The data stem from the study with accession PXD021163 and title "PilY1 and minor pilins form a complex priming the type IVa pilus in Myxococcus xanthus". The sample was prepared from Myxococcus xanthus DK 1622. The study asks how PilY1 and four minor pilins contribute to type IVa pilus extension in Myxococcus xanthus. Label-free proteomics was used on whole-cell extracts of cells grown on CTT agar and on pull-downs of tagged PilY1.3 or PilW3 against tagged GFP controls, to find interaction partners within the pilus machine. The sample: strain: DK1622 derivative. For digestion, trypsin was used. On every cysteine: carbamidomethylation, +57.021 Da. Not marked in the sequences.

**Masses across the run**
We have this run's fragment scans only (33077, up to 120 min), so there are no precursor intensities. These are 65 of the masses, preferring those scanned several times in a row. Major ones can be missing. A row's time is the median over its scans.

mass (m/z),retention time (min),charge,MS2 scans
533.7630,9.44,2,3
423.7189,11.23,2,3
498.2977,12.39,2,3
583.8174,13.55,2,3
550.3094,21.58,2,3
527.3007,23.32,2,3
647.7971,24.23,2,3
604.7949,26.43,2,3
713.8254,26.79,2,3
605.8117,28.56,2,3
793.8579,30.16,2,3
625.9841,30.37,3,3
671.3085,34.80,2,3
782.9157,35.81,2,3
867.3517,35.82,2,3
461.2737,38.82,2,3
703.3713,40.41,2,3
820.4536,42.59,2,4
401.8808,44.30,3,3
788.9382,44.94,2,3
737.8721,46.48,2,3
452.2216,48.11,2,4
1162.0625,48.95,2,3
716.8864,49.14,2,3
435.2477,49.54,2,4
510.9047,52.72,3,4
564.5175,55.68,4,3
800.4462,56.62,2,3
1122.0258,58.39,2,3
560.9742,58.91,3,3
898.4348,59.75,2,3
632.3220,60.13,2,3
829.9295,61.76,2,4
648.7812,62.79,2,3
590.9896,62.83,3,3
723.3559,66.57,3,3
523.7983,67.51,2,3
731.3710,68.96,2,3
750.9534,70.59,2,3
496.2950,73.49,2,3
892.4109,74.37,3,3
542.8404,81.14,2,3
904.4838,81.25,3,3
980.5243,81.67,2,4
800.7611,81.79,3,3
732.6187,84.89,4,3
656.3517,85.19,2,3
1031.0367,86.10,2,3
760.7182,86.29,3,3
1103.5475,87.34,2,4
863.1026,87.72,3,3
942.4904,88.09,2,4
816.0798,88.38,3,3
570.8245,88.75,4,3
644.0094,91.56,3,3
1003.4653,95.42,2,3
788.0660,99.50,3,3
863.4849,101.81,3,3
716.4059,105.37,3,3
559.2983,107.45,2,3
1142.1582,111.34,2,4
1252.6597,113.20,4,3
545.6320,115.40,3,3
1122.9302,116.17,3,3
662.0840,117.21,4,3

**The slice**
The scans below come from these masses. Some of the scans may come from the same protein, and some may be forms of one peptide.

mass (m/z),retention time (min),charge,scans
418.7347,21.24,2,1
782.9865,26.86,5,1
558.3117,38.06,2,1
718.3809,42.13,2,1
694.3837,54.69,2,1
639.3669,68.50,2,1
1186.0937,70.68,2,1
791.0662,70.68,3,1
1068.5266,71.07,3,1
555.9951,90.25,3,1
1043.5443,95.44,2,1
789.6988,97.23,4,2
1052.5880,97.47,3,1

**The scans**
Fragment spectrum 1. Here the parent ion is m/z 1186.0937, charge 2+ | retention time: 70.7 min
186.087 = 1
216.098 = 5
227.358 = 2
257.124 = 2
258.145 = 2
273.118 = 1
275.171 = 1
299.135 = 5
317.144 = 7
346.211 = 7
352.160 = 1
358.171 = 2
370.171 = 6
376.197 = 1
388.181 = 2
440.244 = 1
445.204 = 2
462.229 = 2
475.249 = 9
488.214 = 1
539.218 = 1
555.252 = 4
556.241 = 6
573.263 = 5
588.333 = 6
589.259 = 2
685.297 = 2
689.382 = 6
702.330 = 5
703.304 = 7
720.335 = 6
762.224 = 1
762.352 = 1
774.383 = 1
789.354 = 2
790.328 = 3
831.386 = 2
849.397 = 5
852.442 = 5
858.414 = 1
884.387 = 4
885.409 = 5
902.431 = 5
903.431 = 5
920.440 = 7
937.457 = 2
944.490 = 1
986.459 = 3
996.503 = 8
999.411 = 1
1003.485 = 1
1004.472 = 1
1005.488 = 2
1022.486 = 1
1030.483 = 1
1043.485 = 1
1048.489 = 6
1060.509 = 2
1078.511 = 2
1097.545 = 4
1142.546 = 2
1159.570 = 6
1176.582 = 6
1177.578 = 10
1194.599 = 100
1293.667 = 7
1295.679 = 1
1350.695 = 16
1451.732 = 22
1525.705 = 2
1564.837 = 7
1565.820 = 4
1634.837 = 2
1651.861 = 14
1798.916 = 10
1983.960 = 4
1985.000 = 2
Ranking:
  TNTAGQFSLTGVPTGSYTLEAQK (prob. 0.99)
Protein: Lipoprotein (MXAN_2160, Q1DAE0)
Identified fragments: {"internal GQ": 186.087, "b2": 216.098, "internal AGQ": 257.124, "y2-NH3": 258.145, "y2": 275.171, "b3-H2O": 299.135, "b3": 317.144, "y3": 346.211, "internal TAGQ": 358.171, "b4-H2O": 370.171, "b4": 388.181, "b5": 445.204, "y4": 475.249, "b6-H2O": 555.252, "b6-NH3": 556.241, "b6": 573.263, "y5": 588.333, "y6": 689.382, "b7-H2O": 702.330, "b7-NH3": 703.304, "b7": 720.335, "b8-H2O": 789.354, "b8-NH3": 790.328, "y7": 852.442, "b9-H2O": 902.431, "b9-NH3": 903.431, "b9": 920.440, "y9": 996.503, "b10-H2O": 1003.485, "b10-NH3": 1004.472, "b11-H2O": 1060.509, "b11": 1078.511, "y10": 1097.545, "b12-H2O": 1159.570, "y11-H2O": 1176.582, "b12": 1177.578, "y11": 1194.599, "y12": 1293.667, "y13": 1350.695, "y14": 1451.732, "y15": 1564.837, "y16-NH3": 1634.837, "y16": 1651.861, "y17": 1798.916}

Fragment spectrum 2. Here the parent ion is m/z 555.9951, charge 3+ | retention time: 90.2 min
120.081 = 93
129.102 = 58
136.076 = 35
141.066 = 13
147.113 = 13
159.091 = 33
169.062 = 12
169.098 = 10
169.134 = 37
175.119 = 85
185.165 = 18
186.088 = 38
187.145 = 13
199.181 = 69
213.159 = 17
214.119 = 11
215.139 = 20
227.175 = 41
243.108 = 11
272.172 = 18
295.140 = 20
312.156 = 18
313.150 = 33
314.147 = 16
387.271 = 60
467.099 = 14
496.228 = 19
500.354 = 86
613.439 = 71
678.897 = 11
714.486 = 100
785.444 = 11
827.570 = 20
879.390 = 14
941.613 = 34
Ranking:
  ANQPSQVNLTLLLVR (prob. 0.99)
Protein: Lipoprotein (MXAN_2160, Q1DAE0)
Identified fragments: {"b2-NH3": 169.062, "y1": 175.119, "internal LV-CO": 185.165, "b2": 186.088, "internal LT-CO": 187.145, "internal LL-CO": 199.181, "internal LV": 213.159, "internal VN": 214.119, "internal LT": 215.139, "internal LL": 227.175, "internal NQ": 243.108, "internal QPS-H2O": 295.140, "internal QPS": 313.150, "b3": 314.147, "y3": 387.271, "y4": 500.354, "y5": 613.439, "y6": 714.486, "y7": 827.570, "y8": 941.613}

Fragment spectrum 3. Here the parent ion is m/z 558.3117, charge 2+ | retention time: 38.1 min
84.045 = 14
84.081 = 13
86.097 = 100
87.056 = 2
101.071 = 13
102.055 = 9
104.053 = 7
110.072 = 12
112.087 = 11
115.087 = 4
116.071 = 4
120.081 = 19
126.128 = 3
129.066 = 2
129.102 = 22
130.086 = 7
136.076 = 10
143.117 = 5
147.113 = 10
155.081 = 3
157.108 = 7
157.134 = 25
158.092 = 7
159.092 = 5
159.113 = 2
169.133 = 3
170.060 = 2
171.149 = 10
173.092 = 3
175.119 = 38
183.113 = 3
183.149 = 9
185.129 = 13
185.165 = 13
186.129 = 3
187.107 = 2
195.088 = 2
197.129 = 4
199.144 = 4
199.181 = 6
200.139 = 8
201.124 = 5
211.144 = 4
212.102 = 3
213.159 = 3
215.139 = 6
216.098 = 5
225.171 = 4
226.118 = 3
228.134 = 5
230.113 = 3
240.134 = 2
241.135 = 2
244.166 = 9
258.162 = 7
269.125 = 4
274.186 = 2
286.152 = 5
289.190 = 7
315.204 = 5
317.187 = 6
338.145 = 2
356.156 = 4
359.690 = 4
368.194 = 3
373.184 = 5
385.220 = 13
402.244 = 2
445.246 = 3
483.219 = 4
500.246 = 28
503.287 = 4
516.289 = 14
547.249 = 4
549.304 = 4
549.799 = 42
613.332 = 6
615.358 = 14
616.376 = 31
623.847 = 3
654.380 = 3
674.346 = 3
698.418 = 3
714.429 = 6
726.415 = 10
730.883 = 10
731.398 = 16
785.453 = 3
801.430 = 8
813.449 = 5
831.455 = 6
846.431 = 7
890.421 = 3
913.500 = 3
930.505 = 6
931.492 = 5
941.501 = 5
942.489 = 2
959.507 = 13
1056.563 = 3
Ranking:
  RLDDILSQR (prob. 0.99)
Protein: DUF4476 domain-containing protein (MXAN_5530, Q1D100)
Identified fragments: {"Imm-Q-NH3": 84.045, "Imm-L/I": 86.097, "Imm-Q": 101.071, "Imm-R-NH3": 112.087, "y1-H2O": 157.108, "y1-NH3": 158.092, "y1": 175.119, "internal LS-H2O": 183.113, "internal LS": 201.124, "internal SQ": 216.098, "y2-NH3": 286.152, "b3-NH3": 368.194, "y3-NH3": 373.184, "b3": 385.220, "b4-NH3": 483.219, "b4": 500.246, "y4": 503.287, "prec-H2O++": 549.304, "prec-NH3++": 549.799, "b5": 613.332, "y5": 616.376, "a6": 698.418, "b6": 726.415, "y6": 731.398, "a7": 785.453, "b7": 813.449, "y7": 846.431, "b8": 941.501, "y8-NH3": 942.489, "y8": 959.507}

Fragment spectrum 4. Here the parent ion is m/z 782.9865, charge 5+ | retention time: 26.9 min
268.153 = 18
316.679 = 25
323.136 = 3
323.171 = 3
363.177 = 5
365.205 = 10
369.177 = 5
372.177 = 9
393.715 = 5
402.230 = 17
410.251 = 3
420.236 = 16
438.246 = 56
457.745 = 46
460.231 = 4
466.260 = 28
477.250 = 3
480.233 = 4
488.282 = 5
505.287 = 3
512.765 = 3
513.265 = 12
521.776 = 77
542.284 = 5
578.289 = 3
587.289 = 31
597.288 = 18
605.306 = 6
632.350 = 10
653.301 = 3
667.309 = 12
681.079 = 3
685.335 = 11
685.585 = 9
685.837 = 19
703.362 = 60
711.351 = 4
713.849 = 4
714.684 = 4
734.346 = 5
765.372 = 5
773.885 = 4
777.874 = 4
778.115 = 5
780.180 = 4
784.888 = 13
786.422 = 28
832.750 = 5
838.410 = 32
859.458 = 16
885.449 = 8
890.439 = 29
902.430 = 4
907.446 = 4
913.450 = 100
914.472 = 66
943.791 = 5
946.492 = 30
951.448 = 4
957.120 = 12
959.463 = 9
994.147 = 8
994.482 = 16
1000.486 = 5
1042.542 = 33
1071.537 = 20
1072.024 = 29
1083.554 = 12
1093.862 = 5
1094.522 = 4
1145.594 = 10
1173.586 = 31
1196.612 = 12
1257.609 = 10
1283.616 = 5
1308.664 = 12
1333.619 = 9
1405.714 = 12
Ranking:
  RPPSPPPGQQMPQPHHPHQPNYPPQHSGSQVVVDR (prob. 0.99)
Protein: DUF4476 domain-containing protein (MXAN_5530, Q1D100)
Identified fragments: {"b5++": 268.153, "b6++": 316.679, "internal PQP": 323.171, "internal QPH": 363.177, "b7++": 365.205, "internal PHH": 372.177, "b8++": 393.715, "a4": 410.251, "b4-H2O": 420.236, "b4": 438.246, "b9++": 457.745, "internal PQPH": 460.231, "y4": 488.282, "b10-H2O++": 512.765, "b10-NH3++": 513.265, "b10++": 521.776, "y10++": 542.284, "b11-H2O++": 578.289, "b11++": 587.289, "internal PQPHH": 597.288, "internal PPPGQQ": 605.306, "b6": 632.350, "y13++": 703.362, "b19+++": 711.351, "y19+++": 714.684, "internal PHHPHQ": 734.346, "y14++": 784.888, "b8": 786.422, "y22+++": 838.410, "y8": 859.458, "b16++": 885.449, "y16++": 890.439, "y24+++": 913.450, "b9": 914.472, "y9": 946.492, "y25+++": 957.120, "b10": 1042.542, "y19++": 1071.537, "y10": 1083.554, "y29+++": 1093.862, "a11": 1145.594, "b11": 1173.586, "y12": 1308.664, "y13": 1405.714}

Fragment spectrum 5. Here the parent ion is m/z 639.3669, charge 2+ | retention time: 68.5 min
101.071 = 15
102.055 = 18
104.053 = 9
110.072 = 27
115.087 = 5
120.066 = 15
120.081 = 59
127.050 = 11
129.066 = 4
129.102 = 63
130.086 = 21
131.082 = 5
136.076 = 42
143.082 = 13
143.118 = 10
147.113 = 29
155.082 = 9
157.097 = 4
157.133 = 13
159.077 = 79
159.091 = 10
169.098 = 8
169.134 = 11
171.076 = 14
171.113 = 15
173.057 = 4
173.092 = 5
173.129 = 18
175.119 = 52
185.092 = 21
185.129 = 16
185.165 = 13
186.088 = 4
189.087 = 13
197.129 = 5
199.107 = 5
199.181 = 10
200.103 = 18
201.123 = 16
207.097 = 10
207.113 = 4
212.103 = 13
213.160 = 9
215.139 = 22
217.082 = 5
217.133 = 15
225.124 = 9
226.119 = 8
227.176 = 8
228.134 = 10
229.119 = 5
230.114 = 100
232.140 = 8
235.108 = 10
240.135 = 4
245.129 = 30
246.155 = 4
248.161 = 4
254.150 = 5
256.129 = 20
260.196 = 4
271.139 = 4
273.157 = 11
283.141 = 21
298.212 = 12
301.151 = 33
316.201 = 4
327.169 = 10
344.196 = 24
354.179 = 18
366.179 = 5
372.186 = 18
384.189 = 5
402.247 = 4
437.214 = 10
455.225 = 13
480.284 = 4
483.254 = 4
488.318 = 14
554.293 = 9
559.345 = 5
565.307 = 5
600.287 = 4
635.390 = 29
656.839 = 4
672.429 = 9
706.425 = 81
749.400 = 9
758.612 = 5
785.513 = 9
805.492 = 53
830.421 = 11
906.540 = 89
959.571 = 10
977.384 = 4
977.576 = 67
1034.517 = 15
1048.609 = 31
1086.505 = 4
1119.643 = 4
Ranking:
  TGAAATVAFTLVR (prob. 0.99)
Protein: Lipoprotein (MXAN_2160, Q1DAE0)
Identified fragments: {"internal GA-CO": 101.071, "internal AA-CO": 115.087, "Imm-F": 120.081, "internal GA": 129.066, "a2": 131.082, "internal AA": 143.082, "internal VA-CO": 143.118, "internal AT-H2O": 155.082, "b2": 159.077, "internal VA": 171.113, "internal AT": 173.092, "internal TV-CO": 173.129, "y1": 175.119, "internal LV-CO": 185.165, "internal TL-H2O": 197.129, "internal GAA": 200.103, "internal TV": 201.123, "b3-H2O": 212.103, "internal LV": 213.160, "internal TL": 215.139, "b3": 230.114, "internal GAAA": 271.139, "a4": 273.157, "b4-H2O": 283.141, "b4": 301.151, "a5": 344.196, "b5-H2O": 354.179, "b5": 372.186, "b6-H2O": 455.225, "y9-H2O++": 480.284, "y4": 488.318, "b7-H2O": 554.293, "y5": 635.390, "y6": 706.425, "y7": 805.492, "y8": 906.540, "y9-H2O": 959.571, "y9": 977.576, "y10": 1048.609, "y11": 1119.643}

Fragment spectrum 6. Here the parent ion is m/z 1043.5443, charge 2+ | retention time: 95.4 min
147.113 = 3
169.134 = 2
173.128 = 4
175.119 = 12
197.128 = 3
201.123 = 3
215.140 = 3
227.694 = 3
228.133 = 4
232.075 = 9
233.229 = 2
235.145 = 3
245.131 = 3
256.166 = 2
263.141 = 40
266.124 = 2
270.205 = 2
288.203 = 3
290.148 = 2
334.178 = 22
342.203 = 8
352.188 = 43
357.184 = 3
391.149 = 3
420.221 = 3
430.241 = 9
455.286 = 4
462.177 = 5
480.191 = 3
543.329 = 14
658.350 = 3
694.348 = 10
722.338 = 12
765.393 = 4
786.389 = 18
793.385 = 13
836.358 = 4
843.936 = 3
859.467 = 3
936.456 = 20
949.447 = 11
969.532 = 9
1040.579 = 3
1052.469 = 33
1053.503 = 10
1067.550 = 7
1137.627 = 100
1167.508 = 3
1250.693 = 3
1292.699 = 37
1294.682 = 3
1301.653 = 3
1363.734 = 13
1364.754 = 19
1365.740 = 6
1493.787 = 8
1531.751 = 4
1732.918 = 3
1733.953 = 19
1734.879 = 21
Ranking:
  ACFTLENIPAPTLDLPGTR (prob. 0.90)
Protein: Non-ribosomal peptide synthase MxaA (MXAN_4525, Q1D3T0)
Identified fragments: {"y1": 175.119, "b2": 232.075, "internal LDL": 342.203, "y4": 430.241, "b4-H2O": 462.177, "b4": 480.191, "y5": 543.329, "y6": 658.350, "b7": 836.358, "b8": 949.447, "y9": 969.532, "y10": 1040.579, "y11": 1137.627, "y12": 1250.693, "y13": 1364.754, "y14": 1493.787}

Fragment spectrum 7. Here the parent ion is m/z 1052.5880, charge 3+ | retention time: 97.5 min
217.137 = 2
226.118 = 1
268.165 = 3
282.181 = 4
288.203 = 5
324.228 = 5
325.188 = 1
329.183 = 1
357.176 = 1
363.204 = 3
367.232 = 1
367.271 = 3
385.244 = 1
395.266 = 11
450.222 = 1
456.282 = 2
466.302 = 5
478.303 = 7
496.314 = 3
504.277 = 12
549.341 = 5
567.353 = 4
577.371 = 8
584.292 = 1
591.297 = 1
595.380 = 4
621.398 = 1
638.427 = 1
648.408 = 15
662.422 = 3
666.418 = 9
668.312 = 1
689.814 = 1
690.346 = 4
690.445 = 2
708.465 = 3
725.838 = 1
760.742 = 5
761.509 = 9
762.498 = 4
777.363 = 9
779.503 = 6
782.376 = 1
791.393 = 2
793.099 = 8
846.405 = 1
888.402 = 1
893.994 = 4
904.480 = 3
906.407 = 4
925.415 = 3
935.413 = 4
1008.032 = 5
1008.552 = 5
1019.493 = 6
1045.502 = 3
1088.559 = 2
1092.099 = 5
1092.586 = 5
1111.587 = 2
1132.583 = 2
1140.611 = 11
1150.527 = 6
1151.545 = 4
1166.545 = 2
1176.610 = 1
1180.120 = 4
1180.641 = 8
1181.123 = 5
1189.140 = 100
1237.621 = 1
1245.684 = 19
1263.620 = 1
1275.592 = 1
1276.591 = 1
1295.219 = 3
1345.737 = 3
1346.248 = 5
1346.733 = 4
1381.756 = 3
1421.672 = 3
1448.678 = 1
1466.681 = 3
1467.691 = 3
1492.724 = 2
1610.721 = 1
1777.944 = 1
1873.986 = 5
Ranking:
  APLLATVLPPPAPMPPPQPVVRPISDSELR (prob. 0.90)
Protein: DUF4476 domain-containing protein (MXAN_5530, Q1D100)
Identified fragments: {"internal PQ": 226.118, "b3": 282.181, "y2": 288.203, "internal PLL": 324.228, "internal QPV": 325.188, "internal PPPA": 363.204, "a4": 367.271, "internal LATV": 385.244, "b4": 395.266, "b5": 466.302, "internal PLLAT": 496.314, "y4": 504.277, "b6-H2O": 549.341, "b6": 567.353, "internal PPPAPM": 591.297, "internal PLLATV": 595.380, "a7": 638.427, "b7-H2O": 648.408, "b7": 666.418, "b8": 779.503, "y16++": 893.994, "y18++": 1008.032, "y21++": 1140.611, "y22++": 1189.140, "y23++": 1245.684, "y24++": 1295.219, "y25++": 1345.737, "y25++ isotope": 1346.248}

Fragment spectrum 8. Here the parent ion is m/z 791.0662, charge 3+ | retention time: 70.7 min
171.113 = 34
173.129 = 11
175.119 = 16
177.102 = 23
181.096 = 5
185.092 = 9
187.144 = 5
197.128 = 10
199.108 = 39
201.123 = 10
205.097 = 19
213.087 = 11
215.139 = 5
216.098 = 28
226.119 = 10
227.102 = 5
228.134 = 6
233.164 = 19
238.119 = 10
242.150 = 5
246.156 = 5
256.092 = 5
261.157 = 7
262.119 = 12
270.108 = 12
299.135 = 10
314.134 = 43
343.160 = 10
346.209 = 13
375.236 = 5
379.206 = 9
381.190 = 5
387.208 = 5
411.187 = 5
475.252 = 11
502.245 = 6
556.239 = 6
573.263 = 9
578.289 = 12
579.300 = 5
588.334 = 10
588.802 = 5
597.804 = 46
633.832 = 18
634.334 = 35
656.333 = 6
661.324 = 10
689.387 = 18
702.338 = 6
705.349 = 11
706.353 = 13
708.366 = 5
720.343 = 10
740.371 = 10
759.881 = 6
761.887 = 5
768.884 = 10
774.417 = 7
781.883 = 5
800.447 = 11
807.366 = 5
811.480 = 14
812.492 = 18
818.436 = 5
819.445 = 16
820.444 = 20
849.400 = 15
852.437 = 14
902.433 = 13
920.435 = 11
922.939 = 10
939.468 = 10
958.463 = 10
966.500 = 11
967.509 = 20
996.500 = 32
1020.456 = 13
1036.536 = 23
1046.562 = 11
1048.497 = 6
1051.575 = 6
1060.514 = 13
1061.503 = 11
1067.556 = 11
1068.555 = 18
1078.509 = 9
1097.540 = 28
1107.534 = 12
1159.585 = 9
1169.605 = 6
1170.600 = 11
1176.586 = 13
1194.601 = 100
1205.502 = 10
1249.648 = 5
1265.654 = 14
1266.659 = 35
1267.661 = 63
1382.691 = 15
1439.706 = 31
Same neutral mass as scan 1, at another charge and at about the same time. Recurring here: scan 1's y3, y4, y5, y6, y7, y9, y10 and y11.
Ranking:
  TNTAGQFSLTGVPTGSYTLEAQK (prob. 0.99)
Protein: Lipoprotein (MXAN_2160, Q1DAE0)
Identified fragments: {"b2": 216.098, "b3-H2O": 299.135, "internal PTGS": 343.160, "y3": 346.209, "y4": 475.252, "b6-NH3": 556.239, "b6": 573.263, "y5": 588.334, "y11-H2O++": 588.802, "y11++": 597.804, "y6": 689.387, "b7": 720.343, "b8": 807.366, "y7": 852.437, "b9-H2O": 902.433, "b9": 920.435, "y8": 939.468, "y9": 996.500, "b11-H2O": 1060.514, "b11-NH3": 1061.503, "b11": 1078.509, "y10": 1097.540, "b12-H2O": 1159.585, "y11-H2O": 1176.586, "y11": 1194.601}

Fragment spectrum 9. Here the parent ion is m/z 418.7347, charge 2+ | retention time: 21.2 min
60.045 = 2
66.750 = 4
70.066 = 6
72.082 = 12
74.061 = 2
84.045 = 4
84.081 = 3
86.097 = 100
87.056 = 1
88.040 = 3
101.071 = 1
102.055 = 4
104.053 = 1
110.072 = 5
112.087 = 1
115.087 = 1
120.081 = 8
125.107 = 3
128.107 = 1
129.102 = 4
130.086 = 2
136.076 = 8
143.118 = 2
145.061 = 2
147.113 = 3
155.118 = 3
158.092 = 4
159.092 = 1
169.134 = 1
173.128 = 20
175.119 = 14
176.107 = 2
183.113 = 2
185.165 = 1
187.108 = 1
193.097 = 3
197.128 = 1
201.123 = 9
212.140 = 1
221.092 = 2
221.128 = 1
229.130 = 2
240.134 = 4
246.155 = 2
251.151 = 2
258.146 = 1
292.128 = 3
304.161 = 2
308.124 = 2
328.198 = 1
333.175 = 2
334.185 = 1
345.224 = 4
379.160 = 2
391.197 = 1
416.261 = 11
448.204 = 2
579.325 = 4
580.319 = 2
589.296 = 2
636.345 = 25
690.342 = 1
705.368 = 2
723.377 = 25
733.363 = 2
Ranking:
  LSGYAVAR (prob. 0.99)
Protein: Lipoprotein (MXAN_2160, Q1DAE0)
Identified fragments: {"Imm-S": 60.045, "Imm-V": 72.082, "Imm-L/I": 86.097, "Imm-R-NH3": 112.087, "Imm-Y": 136.076, "internal SG": 145.061, "y1-NH3": 158.092, "a2": 173.128, "y1": 175.119, "b2-H2O": 183.113, "internal GY-CO": 193.097, "b2": 201.123, "internal GY": 221.092, "y2-NH3": 229.130, "b3-H2O": 240.134, "y2": 246.155, "b3": 258.146, "internal GYA": 292.128, "internal SGY": 308.124, "y3-NH3": 328.198, "y3": 345.224, "internal SGYA": 379.160, "internal GYAV": 391.197, "y4": 416.261, "y5": 579.325, "y6": 636.345, "y7-H2O": 705.368, "y7": 723.377}

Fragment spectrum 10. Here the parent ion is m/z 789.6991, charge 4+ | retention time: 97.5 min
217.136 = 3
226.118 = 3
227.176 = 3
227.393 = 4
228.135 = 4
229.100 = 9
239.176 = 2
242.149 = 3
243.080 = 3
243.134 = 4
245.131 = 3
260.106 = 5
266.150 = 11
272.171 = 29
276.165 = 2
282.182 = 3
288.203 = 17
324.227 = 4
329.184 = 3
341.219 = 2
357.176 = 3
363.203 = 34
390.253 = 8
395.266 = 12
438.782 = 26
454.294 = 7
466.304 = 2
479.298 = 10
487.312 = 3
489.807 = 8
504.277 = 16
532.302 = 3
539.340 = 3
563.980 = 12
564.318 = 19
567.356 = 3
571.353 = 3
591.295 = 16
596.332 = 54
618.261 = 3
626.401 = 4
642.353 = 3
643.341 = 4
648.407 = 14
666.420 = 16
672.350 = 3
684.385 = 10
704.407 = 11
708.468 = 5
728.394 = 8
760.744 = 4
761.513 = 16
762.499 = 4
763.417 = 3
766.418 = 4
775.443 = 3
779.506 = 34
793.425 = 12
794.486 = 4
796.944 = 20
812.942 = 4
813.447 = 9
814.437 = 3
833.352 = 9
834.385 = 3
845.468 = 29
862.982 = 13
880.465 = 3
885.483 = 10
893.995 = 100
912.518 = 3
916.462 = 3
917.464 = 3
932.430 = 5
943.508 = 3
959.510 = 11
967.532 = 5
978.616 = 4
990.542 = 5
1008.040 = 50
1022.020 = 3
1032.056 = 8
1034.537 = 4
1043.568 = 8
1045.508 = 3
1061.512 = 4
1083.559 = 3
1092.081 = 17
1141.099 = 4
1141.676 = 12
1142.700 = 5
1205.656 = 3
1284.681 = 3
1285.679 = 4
The same neutral mass as scan 7, in a different charge state and at about the same time. The peaks in common include that scan's b5, b6, b7, b8, y2, y4, y16++ and y18++.
Ranking:
  APLLATVLPPPAPMPPPQPVVRPISDSELR (prob. 0.99)
Protein: DUF4476 domain-containing protein (MXAN_5530, Q1D100)
Identified fragments: {"internal PQ": 226.118, "internal LL": 227.176, "internal PM": 229.100, "internal EL": 243.134, "internal PPA": 266.150, "b3": 282.182, "y2": 288.203, "internal PLL": 324.227, "internal PPPA": 363.203, "b4": 395.266, "b5": 466.304, "y4": 504.277, "y15+++": 563.980, "y15+++ isotope": 564.318, "b6": 567.356, "internal PPPAPM": 591.295, "y16+++": 596.332, "b7-H2O": 648.407, "b7": 666.420, "y18+++": 672.350, "y12++": 684.385, "y20+++": 728.394, "y21+++": 760.744, "b8": 779.506, "y14++": 796.944, "y15++": 845.468, "y16-NH3++": 885.483, "y16++": 893.995, "y8": 916.462, "y8 isotope": 917.464, "y17++": 959.510, "y18++": 1008.040, "y19-H2O++": 1034.537, "y19++": 1043.568, "y20-NH3++": 1083.559, "y20++": 1092.081}

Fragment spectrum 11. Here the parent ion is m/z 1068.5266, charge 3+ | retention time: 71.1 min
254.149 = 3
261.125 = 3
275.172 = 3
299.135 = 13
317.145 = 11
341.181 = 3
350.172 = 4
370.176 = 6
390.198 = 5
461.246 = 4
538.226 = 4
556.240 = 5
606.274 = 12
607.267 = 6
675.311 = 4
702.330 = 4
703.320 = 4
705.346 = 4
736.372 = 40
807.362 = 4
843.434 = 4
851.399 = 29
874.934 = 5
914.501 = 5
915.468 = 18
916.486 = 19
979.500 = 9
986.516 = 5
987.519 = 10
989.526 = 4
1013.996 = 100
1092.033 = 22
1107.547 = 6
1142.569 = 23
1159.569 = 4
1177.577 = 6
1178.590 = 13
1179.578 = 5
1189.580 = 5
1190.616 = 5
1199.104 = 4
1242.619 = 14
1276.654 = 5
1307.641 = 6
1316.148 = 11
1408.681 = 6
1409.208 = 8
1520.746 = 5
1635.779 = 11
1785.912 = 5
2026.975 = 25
Compared with scan 8, this peptide measures about 832.38 Da heavier. Recurring here: that scan's b8. Shifted by that mass, divided by the ion's charge: that scan's y3 to 1178.590 (y11 here), y4 to 1307.641 (y12 here), y11 to 2026.975 (y19 here), y11++ to 1013.996 (y19++ here).
Ranking:
  TNTAGQFSLTGVPTGSYTLEAQKDGFATGQR (prob. 0.99)
Protein: Lipoprotein (MXAN_2160, Q1DAE0)
Identified fragments: {"internal GVP": 254.149, "b3-H2O": 299.135, "b3": 317.145, "b4-H2O": 370.176, "y4": 461.246, "b6-NH3": 556.240, "internal PTGSYT": 607.267, "b7-H2O": 702.330, "y7": 736.372, "b8": 807.362, "y8": 851.399, "y9": 979.500, "y19++": 1013.996, "y21++": 1092.033, "y10": 1107.547, "y22++": 1142.569, "b12-H2O": 1159.569, "b12": 1177.577, "y11": 1178.590, "y23++": 1199.104, "y24++": 1242.619, "y12": 1307.641, "y25++": 1316.148, "y27++": 1408.681, "y19": 2026.975}

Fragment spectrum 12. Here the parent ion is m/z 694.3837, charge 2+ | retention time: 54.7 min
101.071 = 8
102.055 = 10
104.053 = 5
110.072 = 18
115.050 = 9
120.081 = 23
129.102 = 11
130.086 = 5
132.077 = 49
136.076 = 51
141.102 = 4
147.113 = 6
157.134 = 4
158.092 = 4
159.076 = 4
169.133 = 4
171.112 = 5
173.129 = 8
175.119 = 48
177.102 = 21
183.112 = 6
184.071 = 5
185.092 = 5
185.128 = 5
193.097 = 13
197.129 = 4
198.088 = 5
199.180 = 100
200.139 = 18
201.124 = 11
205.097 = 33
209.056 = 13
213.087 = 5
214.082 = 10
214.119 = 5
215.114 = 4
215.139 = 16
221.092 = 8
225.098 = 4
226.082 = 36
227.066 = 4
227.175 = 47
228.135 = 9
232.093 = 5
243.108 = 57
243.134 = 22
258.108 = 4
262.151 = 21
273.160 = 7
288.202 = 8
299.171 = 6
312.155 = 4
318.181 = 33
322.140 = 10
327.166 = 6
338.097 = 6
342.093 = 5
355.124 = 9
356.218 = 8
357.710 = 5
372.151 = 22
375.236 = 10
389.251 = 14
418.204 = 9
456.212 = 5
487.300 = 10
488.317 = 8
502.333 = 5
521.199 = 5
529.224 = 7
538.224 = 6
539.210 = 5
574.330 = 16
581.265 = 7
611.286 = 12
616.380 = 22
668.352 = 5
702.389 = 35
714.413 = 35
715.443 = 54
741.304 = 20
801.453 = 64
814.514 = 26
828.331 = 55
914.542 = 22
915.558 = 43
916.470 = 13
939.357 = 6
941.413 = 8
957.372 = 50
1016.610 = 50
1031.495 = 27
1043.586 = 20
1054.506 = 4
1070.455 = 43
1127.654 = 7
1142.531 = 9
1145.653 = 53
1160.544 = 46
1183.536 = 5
Ranking:
  NQETTVVNITLR (prob. 0.99)
Protein: Lipoprotein (MXAN_2160, Q1DAE0)
Identified fragments: {"Imm-Q": 101.071, "Imm-E": 102.055, "y1-NH3": 158.092, "y1": 175.119, "a2": 215.114, "b2-H2O": 225.098, "b2-NH3": 226.082, "b2": 243.108, "y2": 288.202, "b3-NH3": 355.124, "b3": 372.151, "y3": 389.251, "y4": 502.333, "y5": 616.380, "y6": 715.443, "y7": 814.514, "y8": 915.558, "y9": 1016.610, "y10": 1145.653}
Another precursor seems to contribute: LLEDDSPELLSR (2+), giving b2 227.175, y2 262.151, b3 356.218, y3 375.236, y4 488.317, y6 714.413, y8 916.470, y9 1031.495, y10 1160.544

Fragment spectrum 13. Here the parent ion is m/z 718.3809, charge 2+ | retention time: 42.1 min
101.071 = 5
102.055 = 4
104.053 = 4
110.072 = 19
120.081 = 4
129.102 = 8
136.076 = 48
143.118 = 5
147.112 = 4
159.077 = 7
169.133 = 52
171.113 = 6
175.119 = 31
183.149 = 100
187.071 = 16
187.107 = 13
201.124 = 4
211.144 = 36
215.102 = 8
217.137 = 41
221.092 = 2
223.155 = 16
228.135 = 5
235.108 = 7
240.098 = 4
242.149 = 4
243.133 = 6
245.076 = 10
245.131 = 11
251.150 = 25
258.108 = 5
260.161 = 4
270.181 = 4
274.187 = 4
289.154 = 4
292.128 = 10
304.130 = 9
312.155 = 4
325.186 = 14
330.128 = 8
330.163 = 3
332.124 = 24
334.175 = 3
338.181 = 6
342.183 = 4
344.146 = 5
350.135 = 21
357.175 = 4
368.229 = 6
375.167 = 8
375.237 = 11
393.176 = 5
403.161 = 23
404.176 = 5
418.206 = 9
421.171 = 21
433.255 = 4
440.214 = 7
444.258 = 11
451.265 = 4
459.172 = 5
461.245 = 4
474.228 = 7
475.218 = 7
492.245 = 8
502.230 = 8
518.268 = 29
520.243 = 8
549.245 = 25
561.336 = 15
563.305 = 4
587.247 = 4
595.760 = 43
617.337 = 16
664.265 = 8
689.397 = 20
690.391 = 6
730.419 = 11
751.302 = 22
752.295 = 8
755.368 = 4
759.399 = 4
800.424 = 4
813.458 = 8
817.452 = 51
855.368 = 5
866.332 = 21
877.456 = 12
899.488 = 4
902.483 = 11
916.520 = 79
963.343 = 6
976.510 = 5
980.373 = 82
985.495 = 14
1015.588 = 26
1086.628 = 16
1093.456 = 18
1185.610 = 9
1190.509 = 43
Ranking:
  EGYAVVQQSVTVR (prob. 0.99)
Protein: Lipoprotein (MXAN_2160, Q1DAE0)
Identified fragments: {"Imm-Q": 101.071, "a1": 102.055, "Imm-Y": 136.076, "a2": 159.077, "y1": 175.119, "b2": 187.071, "internal AVV": 270.181, "y2": 274.187, "internal GYA": 292.128, "b3-H2O": 332.124, "internal YAV": 334.175, "b3": 350.135, "y3": 375.237, "a4": 393.176, "b4-H2O": 403.161, "b4": 421.171, "a5": 492.245, "b5-H2O": 502.230, "b5": 520.243, "y5": 561.336, "y6": 689.397, "y7-NH3": 800.424, "y7": 817.452, "y8-NH3": 899.488, "y8": 916.520, "y9": 1015.588, "y10": 1086.628}
Another precursor seems to contribute: LMPINDSDMGGER (2+), giving b2 245.131, b3 342.183, y4 418.206, y5 549.245, y7 751.302, y8 866.332, y9 980.373, y10 1093.456, y11 1190.509

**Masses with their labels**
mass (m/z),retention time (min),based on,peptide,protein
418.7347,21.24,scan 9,LSGYAVAR,Lipoprotein (Q1DAE0)
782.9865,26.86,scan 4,RPPSPPPGQQMPQPHHPHQPNYPPQHSGSQVVVDR,DUF4476 domain-containing protein (Q1D100)
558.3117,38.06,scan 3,RLDDILSQR,DUF4476 domain-containing protein (Q1D100)
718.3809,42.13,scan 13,EGYAVVQQSVTVR,Lipoprotein (Q1DAE0)
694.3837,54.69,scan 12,NQETTVVNITLR,Lipoprotein (Q1DAE0)
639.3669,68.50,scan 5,TGAAATVAFTLVR,Lipoprotein (Q1DAE0)
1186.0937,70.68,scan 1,TNTAGQFSLTGVPTGSYTLEAQK,Lipoprotein (Q1DAE0)
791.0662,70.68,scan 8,TNTAGQFSLTGVPTGSYTLEAQK,Lipoprotein (Q1DAE0)
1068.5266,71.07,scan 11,TNTAGQFSLTGVPTGSYTLEAQKDGFATGQR,Lipoprotein (Q1DAE0)
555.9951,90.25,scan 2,ANQPSQVNLTLLLVR,Lipoprotein (Q1DAE0)
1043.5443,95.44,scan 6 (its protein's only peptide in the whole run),ACFTLENIPAPTLDLPGTR,Non-ribosomal peptide synthase MxaA (Q1D3T0) (rests on one peptide)
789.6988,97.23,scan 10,APLLATVLPPPAPMPPPQPVVRPISDSELR,DUF4476 domain-containing protein (Q1D100)
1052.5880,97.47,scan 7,APLLATVLPPPAPMPPPQPVVRPISDSELR,DUF4476 domain-containing protein (Q1D100)

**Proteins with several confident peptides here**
- Scans 1, 2, 5, 8, 9, 11, 12 and 13: 7 peptides of Lipoprotein (MXAN_2160, Q1DAE0). These scans cover residues 318-332, 386-411, 466-473, 525-555 and 642-653 of its 988 residues.
- Scans 3, 4, 7 and 10: 3 peptides of DUF4476 domain-containing protein (MXAN_5530, Q1D100). These scans cover residues 45-79, 125-154 and 232-240 of its 240 residues.